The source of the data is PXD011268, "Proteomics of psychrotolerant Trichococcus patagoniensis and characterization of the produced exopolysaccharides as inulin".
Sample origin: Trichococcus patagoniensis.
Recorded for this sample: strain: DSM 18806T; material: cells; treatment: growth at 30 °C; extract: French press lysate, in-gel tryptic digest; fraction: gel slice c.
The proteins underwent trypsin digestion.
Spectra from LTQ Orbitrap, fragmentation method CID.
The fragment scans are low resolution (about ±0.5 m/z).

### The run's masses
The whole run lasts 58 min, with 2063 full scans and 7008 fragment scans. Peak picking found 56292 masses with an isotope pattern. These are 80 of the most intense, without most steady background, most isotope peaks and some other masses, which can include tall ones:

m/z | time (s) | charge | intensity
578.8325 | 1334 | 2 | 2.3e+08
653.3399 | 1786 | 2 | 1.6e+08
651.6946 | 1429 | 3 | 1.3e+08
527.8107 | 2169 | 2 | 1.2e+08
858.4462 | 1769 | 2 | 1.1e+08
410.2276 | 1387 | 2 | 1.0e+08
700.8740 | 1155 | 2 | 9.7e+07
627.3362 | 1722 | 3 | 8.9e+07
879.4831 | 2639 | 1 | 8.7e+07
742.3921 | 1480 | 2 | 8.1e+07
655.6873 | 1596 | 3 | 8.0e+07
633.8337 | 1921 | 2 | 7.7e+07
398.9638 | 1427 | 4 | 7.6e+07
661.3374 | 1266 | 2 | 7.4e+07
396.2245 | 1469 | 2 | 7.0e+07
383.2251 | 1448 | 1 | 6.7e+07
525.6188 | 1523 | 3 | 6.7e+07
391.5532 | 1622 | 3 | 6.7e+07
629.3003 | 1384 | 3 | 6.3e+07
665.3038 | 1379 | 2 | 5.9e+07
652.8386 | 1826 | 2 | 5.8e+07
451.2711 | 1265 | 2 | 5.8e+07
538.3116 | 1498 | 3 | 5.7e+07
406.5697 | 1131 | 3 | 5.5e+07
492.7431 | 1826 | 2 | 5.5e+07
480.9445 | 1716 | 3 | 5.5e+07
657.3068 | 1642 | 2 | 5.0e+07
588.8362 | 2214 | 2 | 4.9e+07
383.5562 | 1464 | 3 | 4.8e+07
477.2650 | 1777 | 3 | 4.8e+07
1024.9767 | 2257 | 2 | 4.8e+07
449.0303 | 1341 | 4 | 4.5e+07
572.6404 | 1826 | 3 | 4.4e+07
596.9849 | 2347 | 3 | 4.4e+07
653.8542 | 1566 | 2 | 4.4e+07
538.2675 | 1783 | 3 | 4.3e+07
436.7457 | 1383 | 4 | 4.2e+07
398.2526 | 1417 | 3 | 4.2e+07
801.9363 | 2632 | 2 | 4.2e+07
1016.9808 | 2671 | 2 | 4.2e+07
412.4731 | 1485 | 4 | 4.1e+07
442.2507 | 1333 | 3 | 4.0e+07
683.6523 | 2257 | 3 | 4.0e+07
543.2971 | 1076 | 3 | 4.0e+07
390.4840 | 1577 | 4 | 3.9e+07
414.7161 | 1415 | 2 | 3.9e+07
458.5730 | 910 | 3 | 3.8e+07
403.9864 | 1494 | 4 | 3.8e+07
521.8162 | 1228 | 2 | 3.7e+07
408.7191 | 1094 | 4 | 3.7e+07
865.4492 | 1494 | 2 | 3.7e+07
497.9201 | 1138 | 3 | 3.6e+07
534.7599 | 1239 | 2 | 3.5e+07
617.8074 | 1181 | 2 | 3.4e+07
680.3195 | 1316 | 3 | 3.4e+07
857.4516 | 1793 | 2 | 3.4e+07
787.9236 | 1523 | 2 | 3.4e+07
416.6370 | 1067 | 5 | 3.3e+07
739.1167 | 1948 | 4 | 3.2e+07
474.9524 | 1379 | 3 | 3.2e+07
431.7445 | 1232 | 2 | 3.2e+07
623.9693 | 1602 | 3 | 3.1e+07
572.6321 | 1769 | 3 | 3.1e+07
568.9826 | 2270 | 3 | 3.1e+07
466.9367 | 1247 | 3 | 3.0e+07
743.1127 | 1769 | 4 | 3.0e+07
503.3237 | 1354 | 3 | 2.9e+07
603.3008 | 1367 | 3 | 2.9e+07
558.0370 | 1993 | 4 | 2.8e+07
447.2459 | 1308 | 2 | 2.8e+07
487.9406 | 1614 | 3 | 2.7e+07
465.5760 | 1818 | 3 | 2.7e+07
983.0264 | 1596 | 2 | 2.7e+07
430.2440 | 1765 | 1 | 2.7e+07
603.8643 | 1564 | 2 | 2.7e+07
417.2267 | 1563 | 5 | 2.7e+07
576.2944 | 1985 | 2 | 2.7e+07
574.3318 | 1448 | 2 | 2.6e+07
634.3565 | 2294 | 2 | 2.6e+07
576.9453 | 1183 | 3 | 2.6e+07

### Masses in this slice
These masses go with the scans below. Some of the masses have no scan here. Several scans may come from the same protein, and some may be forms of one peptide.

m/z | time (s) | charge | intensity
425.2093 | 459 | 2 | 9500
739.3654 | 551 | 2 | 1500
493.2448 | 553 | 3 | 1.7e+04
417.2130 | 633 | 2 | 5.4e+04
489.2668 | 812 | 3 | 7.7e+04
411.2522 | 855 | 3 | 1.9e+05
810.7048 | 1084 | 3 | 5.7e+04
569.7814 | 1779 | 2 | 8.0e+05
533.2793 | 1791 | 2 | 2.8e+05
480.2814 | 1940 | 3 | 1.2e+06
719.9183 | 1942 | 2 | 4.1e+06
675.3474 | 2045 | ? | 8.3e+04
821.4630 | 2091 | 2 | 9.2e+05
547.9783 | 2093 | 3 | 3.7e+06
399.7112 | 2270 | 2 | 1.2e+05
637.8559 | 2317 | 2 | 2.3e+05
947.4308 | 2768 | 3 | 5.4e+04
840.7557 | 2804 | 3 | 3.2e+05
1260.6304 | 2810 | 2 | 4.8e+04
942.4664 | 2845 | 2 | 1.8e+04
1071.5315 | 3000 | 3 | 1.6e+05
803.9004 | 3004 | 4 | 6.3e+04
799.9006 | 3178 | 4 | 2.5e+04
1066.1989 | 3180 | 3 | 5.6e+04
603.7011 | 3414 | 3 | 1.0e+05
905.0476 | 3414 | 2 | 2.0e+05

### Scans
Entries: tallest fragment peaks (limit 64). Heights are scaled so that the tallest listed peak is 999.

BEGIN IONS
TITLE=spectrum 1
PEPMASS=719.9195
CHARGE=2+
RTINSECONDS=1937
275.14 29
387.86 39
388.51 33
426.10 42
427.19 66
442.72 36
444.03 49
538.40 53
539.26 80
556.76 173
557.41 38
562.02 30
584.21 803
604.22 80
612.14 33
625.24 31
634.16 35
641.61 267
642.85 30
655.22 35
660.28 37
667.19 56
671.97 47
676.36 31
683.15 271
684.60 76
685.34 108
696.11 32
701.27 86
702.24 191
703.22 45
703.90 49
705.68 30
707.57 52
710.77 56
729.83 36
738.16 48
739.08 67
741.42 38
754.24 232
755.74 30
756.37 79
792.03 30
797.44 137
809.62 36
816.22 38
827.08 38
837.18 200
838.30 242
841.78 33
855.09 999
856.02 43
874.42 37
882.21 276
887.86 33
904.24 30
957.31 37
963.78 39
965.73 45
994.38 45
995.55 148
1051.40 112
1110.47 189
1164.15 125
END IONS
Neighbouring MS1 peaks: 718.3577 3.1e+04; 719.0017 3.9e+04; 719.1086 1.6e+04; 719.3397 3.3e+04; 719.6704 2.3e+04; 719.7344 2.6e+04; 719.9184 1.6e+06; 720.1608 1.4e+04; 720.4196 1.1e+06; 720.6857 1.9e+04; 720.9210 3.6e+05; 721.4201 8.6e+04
ID: NTLDIQAVPVIQK - almost certain
Peak labels: 855.09 b8; 584.21 y5; 882.21 y8; 683.15 y6; 838.30 b8-NH3; 754.24 y7; 837.18 b8-H2O; 1110.47 y10; 995.55 y9; 1051.40 b10; 685.34 b6; 539.26 b5-H2O; 756.37 b7; 667.19 b6-H2O; 444.03 b4; 738.16 b7-H2O; 856.02 b8 M+1; 426.10 b4-H2O; 275.14 y2

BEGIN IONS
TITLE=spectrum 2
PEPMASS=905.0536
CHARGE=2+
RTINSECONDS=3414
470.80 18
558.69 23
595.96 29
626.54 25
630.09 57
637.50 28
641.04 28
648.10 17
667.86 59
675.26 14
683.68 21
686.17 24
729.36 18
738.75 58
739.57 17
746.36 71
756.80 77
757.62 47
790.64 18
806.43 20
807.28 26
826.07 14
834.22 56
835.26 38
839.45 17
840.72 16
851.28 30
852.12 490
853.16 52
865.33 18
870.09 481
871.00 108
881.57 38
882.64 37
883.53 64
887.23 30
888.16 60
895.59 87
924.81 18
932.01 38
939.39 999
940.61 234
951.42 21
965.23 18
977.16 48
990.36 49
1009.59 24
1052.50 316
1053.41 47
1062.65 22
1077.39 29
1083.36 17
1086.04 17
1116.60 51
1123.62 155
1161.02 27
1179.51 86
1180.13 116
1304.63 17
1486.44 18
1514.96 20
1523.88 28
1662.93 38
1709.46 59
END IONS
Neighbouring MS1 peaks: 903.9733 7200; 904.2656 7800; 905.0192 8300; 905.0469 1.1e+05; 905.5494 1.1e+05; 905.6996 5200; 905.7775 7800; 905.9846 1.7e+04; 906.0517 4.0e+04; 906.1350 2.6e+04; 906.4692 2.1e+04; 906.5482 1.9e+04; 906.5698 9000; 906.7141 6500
ID: TLAWTLAIPLVPVSSLK - highly likely
Peak labels: 939.39 y9; 870.09 b8; 1052.50 y10; 1123.62 y11; 871.00 b8 M+1; 895.59 precursor-H2O(2+); 1179.51 b11; 630.09 y6; 1053.41 y10 M+1; 1662.93 b16; 1523.88 y14; 686.17 b6; 1062.65 b10-H2O

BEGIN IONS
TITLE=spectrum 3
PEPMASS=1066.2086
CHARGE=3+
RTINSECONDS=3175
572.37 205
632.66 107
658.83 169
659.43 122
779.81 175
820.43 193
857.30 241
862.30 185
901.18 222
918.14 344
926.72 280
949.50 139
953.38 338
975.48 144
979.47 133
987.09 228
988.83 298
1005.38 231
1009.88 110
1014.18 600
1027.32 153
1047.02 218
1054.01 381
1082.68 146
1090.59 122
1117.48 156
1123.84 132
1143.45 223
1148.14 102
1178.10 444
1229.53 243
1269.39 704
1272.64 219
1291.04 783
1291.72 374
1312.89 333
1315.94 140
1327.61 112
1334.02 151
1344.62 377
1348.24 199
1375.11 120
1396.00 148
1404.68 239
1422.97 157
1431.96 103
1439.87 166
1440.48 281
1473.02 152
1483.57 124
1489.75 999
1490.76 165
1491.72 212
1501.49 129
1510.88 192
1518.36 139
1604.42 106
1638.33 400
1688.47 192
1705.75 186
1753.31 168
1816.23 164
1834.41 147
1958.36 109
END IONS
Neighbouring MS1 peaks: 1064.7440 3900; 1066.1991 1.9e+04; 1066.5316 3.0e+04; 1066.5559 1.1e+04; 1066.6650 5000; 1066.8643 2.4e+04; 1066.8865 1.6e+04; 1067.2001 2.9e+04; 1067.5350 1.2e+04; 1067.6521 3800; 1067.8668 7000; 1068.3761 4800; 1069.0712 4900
ID: QFVTQNDTLMIAEFDVNSELNQSAIAVAK - highly likely
Peak labels: 1489.75 b27(2+); 1269.39 b22(2+); 1014.18 y10; 1178.10 b10; 1638.33 b14; 1344.62 y13; 918.14 y17(2+); 953.38 y18(2+); 1312.89 b23(2+); 1440.48 b26(2+); 926.72 b16(2+); 1143.45 y11; 901.18 y9; 1047.02 b9; 572.37 y11(2+) or y6; 1348.24 b24(2+); 1705.75 y16; 779.81 y15(2+); 1027.32 b18(2+); 1396.00 b25-H2O(2+); 1082.68 b19-H2O(2+); 1009.88 y19(2+); 1148.14 b20(2+)

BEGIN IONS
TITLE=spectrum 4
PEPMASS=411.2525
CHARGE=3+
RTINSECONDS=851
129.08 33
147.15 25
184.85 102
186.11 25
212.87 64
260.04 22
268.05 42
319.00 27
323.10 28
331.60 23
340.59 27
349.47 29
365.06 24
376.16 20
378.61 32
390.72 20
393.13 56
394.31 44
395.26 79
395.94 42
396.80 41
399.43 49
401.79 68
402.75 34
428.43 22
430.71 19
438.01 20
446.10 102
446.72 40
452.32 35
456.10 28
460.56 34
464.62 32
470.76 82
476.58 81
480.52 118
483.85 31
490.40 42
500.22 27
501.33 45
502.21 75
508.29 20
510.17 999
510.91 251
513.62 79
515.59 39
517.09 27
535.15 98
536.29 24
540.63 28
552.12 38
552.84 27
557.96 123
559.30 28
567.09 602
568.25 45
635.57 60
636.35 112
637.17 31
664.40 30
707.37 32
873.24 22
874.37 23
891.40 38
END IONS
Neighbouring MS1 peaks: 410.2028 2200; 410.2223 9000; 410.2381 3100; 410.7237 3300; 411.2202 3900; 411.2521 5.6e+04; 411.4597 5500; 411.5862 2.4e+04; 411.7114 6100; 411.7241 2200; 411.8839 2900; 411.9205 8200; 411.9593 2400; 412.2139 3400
ID: VLKVQEPYKK - almost certain
Peak labels: 510.17 y8(2+); 567.09 y9(2+); 557.96 y9-H2O(2+); 184.85 a2; 446.10 y7(2+); 535.15 y4; 470.76 b8-NH3(2+) or b8-H2O(2+); 891.40 y7; 536.29 y4 M+1; 438.01 y3

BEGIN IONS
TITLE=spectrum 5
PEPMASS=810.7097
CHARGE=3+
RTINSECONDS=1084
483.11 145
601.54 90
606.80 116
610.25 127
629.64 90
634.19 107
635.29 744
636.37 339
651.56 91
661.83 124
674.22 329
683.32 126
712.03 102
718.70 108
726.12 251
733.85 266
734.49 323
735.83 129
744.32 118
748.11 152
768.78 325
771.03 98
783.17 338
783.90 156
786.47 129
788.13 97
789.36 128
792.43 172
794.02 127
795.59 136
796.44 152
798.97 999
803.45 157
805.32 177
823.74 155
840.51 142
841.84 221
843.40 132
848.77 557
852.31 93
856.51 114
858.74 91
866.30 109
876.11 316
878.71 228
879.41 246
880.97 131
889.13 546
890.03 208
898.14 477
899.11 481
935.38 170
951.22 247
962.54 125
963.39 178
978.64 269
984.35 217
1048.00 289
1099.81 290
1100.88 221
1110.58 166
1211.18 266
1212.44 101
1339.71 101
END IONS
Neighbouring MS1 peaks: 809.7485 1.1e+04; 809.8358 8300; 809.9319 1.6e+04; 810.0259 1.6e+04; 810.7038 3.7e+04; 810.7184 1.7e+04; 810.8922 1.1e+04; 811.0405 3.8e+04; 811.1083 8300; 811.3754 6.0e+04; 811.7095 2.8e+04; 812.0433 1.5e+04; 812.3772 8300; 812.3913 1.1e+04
ID: M(ox)KTLAIESSNQTM(ox)SAAVC(cam)ENGR - almost certain
Peak labels: 635.29 y5; 848.77 b16(2+); 889.13 b17-H2O(2+); 898.14 b17(2+); 636.37 y5 M+1; 674.22 b6; 768.78 b14-H2O(2+); 734.49 b13(2+); 876.11 y8; 1099.81 b20(2+); 1211.18 y11; 878.71 y16(2+); 935.38 y17(2+); 610.25 b11(2+); 771.03 y14(2+)

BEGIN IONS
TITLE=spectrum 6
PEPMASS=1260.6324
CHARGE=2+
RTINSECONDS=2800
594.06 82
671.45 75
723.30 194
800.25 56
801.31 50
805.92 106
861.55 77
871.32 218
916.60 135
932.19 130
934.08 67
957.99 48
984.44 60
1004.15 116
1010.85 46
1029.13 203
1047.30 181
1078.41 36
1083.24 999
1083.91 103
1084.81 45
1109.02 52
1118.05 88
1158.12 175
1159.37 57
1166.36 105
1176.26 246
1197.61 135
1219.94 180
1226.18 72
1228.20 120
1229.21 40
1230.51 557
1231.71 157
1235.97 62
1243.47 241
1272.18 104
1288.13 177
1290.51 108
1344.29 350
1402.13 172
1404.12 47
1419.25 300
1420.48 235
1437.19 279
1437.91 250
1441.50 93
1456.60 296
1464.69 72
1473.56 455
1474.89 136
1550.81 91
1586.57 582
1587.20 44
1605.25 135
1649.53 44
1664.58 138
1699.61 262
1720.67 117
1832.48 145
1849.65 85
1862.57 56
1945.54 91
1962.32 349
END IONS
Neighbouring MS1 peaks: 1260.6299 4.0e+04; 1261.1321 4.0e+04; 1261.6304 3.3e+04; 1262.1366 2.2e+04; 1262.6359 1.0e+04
ID: ATIQEDYLLENFPDAEIQSVPK - almost certain
Peak labels: 1083.24 y10; 1586.57 y14; 1230.51 y11; 1473.56 y13; 1344.29 y12; 1699.61 y15; 1176.26 b10; 871.32 y8; 1029.13 b9-H2O; 1047.30 b9; 1231.71 y11 M+1; 1832.48 b16-NH3; 1720.67 b15; 1290.51 b11; 1945.54 b17-NH3; 1118.05 y19(2+); 1849.65 b16; 934.08 b8; 1159.37 b10-NH3; 1862.57 y16; 800.25 y7; 1109.02 y19-H2O(2+); 1649.53 b14

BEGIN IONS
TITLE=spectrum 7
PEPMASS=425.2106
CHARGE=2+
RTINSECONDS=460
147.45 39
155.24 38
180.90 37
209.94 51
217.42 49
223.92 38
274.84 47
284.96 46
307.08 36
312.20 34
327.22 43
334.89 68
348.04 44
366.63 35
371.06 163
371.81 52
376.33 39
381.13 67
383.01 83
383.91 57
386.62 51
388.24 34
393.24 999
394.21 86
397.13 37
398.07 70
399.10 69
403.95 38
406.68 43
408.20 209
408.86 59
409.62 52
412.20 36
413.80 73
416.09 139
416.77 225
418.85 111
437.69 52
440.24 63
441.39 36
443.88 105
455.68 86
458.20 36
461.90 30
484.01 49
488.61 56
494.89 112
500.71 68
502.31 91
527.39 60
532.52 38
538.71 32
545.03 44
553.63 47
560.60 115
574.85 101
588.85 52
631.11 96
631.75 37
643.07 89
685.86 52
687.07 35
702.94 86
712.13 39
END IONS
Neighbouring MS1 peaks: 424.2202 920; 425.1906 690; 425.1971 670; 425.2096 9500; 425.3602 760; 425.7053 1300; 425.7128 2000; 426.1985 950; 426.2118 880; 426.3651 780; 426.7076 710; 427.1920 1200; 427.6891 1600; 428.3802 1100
ID: M(ox)AENLQK - highly likely
Peak labels: 416.77 precursor-NH3(2+); 371.06 y3-NH3; 416.09 precursor-H2O(2+); 443.88 b4-H2O; 574.85 b5; 631.11 y5; 702.94 b6; 274.84 y2; 461.90 b4

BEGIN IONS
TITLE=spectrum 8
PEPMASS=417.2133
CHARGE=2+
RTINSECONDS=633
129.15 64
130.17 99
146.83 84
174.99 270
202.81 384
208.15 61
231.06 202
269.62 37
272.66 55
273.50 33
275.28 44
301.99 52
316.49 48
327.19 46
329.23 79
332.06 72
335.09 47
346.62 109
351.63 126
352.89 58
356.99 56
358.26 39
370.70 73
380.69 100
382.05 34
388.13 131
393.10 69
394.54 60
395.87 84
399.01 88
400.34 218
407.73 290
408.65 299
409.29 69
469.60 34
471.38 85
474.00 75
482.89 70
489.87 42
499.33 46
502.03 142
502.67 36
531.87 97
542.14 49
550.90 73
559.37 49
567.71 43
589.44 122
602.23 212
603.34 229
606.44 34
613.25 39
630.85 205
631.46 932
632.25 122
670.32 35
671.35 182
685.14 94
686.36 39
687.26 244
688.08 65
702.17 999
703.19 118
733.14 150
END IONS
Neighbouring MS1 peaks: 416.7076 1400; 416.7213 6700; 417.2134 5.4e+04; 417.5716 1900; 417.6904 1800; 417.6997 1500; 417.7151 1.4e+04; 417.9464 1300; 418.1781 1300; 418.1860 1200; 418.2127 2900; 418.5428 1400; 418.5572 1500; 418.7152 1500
ID: MAENLQK - almost certain
Peak labels: 702.17 y6; 631.46 y5; 202.81 b2; 174.99 a2; 687.26 b6; 502.03 y4; 388.13 y3; 351.63 y6(2+); 703.19 y6 M+1; 685.14 y6-NH3; 146.83 y1; 332.06 b3; 688.08 b6 M+1; 542.14 b5-NH3; 613.25 y5-H2O

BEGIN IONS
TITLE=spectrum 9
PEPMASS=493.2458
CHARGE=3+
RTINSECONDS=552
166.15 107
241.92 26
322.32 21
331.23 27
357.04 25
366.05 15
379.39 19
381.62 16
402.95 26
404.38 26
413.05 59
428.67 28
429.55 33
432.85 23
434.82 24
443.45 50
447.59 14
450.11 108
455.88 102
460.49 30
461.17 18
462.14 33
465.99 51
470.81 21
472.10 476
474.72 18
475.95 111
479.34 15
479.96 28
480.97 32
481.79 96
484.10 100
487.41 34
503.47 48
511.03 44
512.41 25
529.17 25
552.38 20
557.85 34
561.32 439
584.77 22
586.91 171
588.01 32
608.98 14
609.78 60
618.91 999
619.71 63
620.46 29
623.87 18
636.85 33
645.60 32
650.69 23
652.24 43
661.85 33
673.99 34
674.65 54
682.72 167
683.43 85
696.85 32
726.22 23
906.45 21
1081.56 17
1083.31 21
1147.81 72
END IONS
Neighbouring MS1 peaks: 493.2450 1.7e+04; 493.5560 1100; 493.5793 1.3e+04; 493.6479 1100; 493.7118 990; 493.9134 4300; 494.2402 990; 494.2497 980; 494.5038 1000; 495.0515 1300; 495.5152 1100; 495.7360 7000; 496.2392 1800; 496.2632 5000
ID: IKDHVM(ox)EYDRR - almost certain
Peak labels: 618.91 y9(2+); 561.32 y8(2+); 682.72 y10(2+); 166.15 y2(2+); 455.88 y10(3+); 484.10 y7-H2O(2+) or y7-NH3(2+); 443.45 y6(2+); 652.24 b10(2+); 331.23 y2

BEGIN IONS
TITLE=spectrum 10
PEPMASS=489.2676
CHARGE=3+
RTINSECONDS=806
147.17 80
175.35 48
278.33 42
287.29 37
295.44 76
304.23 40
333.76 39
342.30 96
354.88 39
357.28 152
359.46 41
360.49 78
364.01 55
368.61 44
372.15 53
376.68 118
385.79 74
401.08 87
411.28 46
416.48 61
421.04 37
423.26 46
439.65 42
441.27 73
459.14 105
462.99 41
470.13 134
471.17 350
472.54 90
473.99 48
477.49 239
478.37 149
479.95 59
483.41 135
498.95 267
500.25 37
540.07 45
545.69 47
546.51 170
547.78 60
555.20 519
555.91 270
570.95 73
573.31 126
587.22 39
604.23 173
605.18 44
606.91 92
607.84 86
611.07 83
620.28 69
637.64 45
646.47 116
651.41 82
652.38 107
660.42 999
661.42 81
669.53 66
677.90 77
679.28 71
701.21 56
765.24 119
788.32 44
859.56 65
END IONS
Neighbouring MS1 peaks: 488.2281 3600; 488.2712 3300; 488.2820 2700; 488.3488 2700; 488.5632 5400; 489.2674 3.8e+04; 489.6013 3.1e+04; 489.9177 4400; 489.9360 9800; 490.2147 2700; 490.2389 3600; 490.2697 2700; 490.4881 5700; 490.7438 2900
ID: RASGSNQSAHLPLK - almost certain
Peak labels: 660.42 b13(2+); 555.20 b11(2+); 498.95 b10(2+); 604.23 b12(2+); 357.28 y3; 483.41 precursor-H2O(3+); 470.13 y4; 573.31 b6; 765.24 y7; 646.47 y13-H2O(2+); 459.14 b5; 342.30 b7-H2O(2+); 651.41 b13-H2O(2+); 147.17 y1; 547.78 y10(2+); 701.21 b7; 372.15 b4; 788.32 b8

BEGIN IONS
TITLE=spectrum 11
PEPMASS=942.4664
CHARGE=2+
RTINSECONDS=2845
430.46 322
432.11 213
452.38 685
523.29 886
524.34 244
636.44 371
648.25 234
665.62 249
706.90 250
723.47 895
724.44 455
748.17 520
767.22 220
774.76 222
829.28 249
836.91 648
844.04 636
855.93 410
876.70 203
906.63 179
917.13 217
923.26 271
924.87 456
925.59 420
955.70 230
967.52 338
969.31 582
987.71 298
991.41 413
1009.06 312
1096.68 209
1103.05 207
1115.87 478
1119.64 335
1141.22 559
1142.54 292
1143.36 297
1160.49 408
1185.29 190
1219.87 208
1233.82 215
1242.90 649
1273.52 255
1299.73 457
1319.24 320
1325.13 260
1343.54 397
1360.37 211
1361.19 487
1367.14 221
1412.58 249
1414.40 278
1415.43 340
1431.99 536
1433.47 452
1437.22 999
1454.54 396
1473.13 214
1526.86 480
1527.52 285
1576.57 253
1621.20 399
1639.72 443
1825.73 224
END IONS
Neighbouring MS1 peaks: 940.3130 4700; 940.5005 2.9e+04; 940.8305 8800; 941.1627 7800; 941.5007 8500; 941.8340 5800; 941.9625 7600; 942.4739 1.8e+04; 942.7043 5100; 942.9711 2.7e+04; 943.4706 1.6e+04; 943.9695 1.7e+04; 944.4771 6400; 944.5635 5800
ID: VTGVDLSDEMLSLAYNR at M+1 - almost certain
Peak labels: 723.47 y6; 523.29 y4; 452.38 y3; 1431.99 b14; 1526.86 y13; 724.44 y6 M+1; 1160.49 b11; 636.44 y5; 967.52 y8; 1142.54 b11-H2O; 524.34 y4 M+1; 1096.68 y9

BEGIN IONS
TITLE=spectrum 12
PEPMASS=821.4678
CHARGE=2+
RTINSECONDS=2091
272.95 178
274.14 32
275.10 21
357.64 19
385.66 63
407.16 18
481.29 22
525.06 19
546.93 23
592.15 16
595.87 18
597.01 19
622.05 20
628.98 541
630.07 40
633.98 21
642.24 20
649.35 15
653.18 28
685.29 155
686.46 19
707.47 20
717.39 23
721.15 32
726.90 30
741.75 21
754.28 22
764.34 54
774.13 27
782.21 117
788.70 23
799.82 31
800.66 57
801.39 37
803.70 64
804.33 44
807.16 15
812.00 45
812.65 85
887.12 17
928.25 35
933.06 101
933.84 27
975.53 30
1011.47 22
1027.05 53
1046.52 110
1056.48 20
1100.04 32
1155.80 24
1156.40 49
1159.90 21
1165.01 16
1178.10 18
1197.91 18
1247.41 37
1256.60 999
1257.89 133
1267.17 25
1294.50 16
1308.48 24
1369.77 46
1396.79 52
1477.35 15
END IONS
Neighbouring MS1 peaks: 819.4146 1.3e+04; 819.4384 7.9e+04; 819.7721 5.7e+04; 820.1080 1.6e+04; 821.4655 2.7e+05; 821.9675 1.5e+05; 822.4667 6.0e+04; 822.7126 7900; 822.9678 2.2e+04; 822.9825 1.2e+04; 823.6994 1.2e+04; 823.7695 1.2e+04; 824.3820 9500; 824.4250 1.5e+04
ID: NSAIPLLDTTKIEAR - almost certain
Peak labels: 1256.60 y11; 628.98 y11(2+); 272.95 b3; 685.29 y12(2+); 1046.52 y9; 812.65 precursor-H2O(2+); 764.34 y14(2+); 1396.79 b13; 1369.77 y12; 801.39 y7-NH3; 717.39 y6

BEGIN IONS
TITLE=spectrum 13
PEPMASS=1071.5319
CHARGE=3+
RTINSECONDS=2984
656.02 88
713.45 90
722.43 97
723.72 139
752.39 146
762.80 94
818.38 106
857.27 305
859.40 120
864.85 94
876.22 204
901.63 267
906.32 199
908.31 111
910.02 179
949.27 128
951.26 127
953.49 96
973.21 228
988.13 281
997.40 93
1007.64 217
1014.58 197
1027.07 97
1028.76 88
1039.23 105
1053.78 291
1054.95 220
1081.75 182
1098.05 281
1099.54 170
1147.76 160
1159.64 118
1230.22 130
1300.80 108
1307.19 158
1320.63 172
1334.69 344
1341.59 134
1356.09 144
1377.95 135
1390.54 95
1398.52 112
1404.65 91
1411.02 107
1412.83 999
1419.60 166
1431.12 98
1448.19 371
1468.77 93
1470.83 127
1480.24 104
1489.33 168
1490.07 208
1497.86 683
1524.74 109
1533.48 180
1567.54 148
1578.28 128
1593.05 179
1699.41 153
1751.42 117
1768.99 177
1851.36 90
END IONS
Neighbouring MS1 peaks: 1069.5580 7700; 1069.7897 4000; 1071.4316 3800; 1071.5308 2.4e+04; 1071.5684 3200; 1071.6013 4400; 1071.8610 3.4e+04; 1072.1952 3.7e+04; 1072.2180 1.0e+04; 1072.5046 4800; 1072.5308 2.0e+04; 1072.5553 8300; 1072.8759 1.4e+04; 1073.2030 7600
Relative to scan 3, this peptide measures about 15.97 Da heavier. Shared peaks include that scan's y9, y10 and y18(2+). Shifted by that mass, divided by the ion's charge: that scan's b26(2+) to 1448.19, b27(2+) to 1497.86.
ID: QFVTQNDTLM(ox)IAEFDVNSELNQSAIAVAK - highly likely
Peak labels: 1412.83 b25(2+); 1497.86 b27(2+); 1448.19 b26(2+); 901.63 y9; 1014.58 y10; 1489.33 b27-H2O(2+); 1419.60 y26(2+); 1147.76 b20-H2O(2+); 1524.74 b28-H2O(2+); 722.43 y14(2+); 953.49 y18(2+)

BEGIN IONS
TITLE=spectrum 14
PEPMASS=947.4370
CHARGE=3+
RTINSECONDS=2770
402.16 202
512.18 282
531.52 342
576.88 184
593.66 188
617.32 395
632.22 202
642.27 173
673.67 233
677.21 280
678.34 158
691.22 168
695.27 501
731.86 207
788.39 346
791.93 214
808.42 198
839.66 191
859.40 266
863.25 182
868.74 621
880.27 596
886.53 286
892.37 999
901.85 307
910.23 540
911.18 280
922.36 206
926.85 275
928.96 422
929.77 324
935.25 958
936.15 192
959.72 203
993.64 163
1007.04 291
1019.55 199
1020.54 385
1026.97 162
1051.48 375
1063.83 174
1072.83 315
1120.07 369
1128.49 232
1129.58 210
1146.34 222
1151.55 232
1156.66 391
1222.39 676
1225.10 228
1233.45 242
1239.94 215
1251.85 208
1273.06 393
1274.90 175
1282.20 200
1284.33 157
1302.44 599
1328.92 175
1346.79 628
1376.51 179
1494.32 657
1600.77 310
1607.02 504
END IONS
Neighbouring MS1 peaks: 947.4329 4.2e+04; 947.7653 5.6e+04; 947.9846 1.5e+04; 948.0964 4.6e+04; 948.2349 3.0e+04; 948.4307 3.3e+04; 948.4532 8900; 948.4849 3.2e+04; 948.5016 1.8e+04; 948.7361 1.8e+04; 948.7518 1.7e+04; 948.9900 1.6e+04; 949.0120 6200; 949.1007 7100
ID: EMTDSGKIEELIQTNTQLMEDNTAE - highly likely
Peak labels: 1494.32 y13; 1346.79 b24(2+); 1302.44 b23-H2O(2+); 617.32 b11(2+); 1120.07 b10; 788.39 b14(2+); 1072.83 b19-H2O(2+); 1233.45 b11; 673.67 b12(2+); 1146.34 b20(2+); 1239.94 y22(2+); 1251.85 b22-H2O(2+); 922.36 y8; 959.72 b17(2+)

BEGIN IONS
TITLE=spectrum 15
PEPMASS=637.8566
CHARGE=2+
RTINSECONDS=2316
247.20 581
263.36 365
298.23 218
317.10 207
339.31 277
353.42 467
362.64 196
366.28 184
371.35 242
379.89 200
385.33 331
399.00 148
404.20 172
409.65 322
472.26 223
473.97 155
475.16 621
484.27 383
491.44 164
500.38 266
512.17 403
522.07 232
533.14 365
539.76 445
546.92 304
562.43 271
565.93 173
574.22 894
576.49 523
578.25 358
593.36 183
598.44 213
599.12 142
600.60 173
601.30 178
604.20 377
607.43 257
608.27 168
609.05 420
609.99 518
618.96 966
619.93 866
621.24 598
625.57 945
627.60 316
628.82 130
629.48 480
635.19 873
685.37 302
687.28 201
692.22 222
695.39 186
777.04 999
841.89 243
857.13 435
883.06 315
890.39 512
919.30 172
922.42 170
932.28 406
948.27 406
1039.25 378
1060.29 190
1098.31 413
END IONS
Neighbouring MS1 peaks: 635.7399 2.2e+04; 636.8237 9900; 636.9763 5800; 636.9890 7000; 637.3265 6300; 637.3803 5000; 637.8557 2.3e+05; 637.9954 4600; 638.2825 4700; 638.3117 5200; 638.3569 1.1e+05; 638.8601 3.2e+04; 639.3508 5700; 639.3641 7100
ID: VDAVLMVETVAK - highly likely
Peak labels: 777.04 y7; 890.39 y8; 857.13 b8; 546.92 y5; 317.10 y3; 1060.29 y10

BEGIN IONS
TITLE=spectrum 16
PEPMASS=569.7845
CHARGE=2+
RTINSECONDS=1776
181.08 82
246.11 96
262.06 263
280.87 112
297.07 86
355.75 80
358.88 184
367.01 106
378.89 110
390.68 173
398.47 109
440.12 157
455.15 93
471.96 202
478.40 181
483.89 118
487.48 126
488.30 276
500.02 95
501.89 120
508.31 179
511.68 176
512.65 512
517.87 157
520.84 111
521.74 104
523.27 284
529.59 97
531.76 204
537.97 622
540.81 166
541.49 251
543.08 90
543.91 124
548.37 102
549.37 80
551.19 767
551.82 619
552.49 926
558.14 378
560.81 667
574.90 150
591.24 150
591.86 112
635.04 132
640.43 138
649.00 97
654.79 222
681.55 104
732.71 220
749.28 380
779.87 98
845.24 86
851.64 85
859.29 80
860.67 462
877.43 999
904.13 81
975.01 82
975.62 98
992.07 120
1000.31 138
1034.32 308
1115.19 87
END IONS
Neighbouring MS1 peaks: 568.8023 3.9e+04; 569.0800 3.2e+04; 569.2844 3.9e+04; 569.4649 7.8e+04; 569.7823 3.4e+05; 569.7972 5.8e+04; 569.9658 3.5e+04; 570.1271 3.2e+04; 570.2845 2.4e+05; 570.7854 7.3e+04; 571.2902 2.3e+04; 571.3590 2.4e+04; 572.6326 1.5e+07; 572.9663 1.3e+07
ID: NM(ox)QNFDLLK - highly likely
Peak labels: 877.43 y7; 560.81 precursor-H2O(2+); 512.65 y8(2+); 749.28 y6; 488.30 y4; 262.06 b2; 859.29 y7-H2O

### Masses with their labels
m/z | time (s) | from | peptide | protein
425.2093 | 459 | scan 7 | M(ox)AENLQK | secY
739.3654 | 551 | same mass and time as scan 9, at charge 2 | IKDHVM(ox)EYDRR | dapH
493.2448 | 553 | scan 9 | IKDHVM(ox)EYDRR | dapH
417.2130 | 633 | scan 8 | MAENLQK | secY
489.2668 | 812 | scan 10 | RASGSNQSAHLPLK | secY
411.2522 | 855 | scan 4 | VLKVQEPYKK | 3-deoxy-D-arabinoheptulosonate-7-phosphate synthase (A0A2T5IN00)
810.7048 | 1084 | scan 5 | M(ox)KTLAIESSNQTM(ox)SAAVC(cam)ENGR | tRNA threonylcarbamoyladenosine biosynthesis protein TsaB (A0A2T5I990)
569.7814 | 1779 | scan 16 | NM(ox)QNFDLLK | 3-deoxy-D-arabinoheptulosonate-7-phosphate synthase (A0A2T5IN00)
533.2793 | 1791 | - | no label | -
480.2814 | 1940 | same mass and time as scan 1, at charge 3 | NTLDIQAVPVIQK | 3-deoxy-D-arabinoheptulosonate-7-phosphate synthase (A0A2T5IN00)
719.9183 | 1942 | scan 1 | NTLDIQAVPVIQK | 3-deoxy-D-arabinoheptulosonate-7-phosphate synthase (A0A2T5IN00)
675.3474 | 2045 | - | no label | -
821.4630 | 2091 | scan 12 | NSAIPLLDTTKIEAR | dapH
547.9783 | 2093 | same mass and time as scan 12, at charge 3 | NSAIPLLDTTKIEAR | dapH
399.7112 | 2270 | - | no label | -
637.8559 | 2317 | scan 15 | VDAVLMVETVAK | Amino acid ABC transporter substrate-binding protein (PAAT family) (A0A2T5IHJ0)
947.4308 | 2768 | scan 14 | EMTDSGKIEELIQTNTQLMEDNTAE | Amino acid ABC transporter substrate-binding protein (PAAT family) (A0A2T5IHJ0)
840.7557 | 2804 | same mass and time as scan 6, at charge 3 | ATIQEDYLLENFPDAEIQSVPK | Amino acid ABC transporter substrate-binding protein (PAAT family) (A0A2T5IHJ0)
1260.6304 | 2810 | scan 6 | ATIQEDYLLENFPDAEIQSVPK | Amino acid ABC transporter substrate-binding protein (PAAT family) (A0A2T5IHJ0)
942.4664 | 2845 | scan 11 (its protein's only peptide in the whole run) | VTGVDLSDEMLSLAYNR at M+1 | Methyltransferase family protein (A0A2T5IR16) (rests on one peptide)
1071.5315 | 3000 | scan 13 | QFVTQNDTLM(ox)IAEFDVNSELNQSAIAVAK | Amino acid ABC transporter substrate-binding protein (PAAT family) (A0A2T5IHJ0)
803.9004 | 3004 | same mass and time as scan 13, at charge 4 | QFVTQNDTLM(ox)IAEFDVNSELNQSAIAVAK | Amino acid ABC transporter substrate-binding protein (PAAT family) (A0A2T5IHJ0)
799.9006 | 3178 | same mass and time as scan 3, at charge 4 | QFVTQNDTLMIAEFDVNSELNQSAIAVAK | Amino acid ABC transporter substrate-binding protein (PAAT family) (A0A2T5IHJ0)
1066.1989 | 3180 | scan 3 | QFVTQNDTLMIAEFDVNSELNQSAIAVAK | Amino acid ABC transporter substrate-binding protein (PAAT family) (A0A2T5IHJ0)
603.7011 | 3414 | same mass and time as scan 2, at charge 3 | TLAWTLAIPLVPVSSLK | tRNA threonylcarbamoyladenosine biosynthesis protein TsaB (A0A2T5I990)
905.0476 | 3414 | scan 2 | TLAWTLAIPLVPVSSLK | tRNA threonylcarbamoyladenosine biosynthesis protein TsaB (A0A2T5I990)

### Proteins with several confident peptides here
- Scans 1, 4 and 16: 3 peptides of 3-deoxy-D-arabinoheptulosonate-7-phosphate synthase (C8U37_10596, A0A2T5IN00). These scans cover residues 62-71, 187-195 and 248-260 of its 341 residues.
- Scans 2 and 5: 2 peptides of tRNA threonylcarbamoyladenosine biosynthesis protein TsaB (C8U37_12917, A0A2T5I990). These scans cover residues 1-22 and 81-97 of its 244 residues.
- Scans 3, 6, 13, 14 and 15: 4 peptides of Amino acid ABC transporter substrate-binding protein (PAAT family) (C8U37_11459, A0A2T5IHJ0). These scans cover residues 169-190, 203-243 and 258-282 of its 282 residues.
- Scans 7, 8 and 10: 2 peptides of Protein translocase subunit SecY (secY, A0A2T5IP83). These scans cover residues 248-261 and 336-342 of its 430 residues.
- Scans 9 and 12: 2 peptides of 2,3,4,5-tetrahydropyridine-2,6-dicarboxylate N-acetyltransferase (dapH, A0A2T5I8U8). These scans cover residues 70-95 of its 237 residues.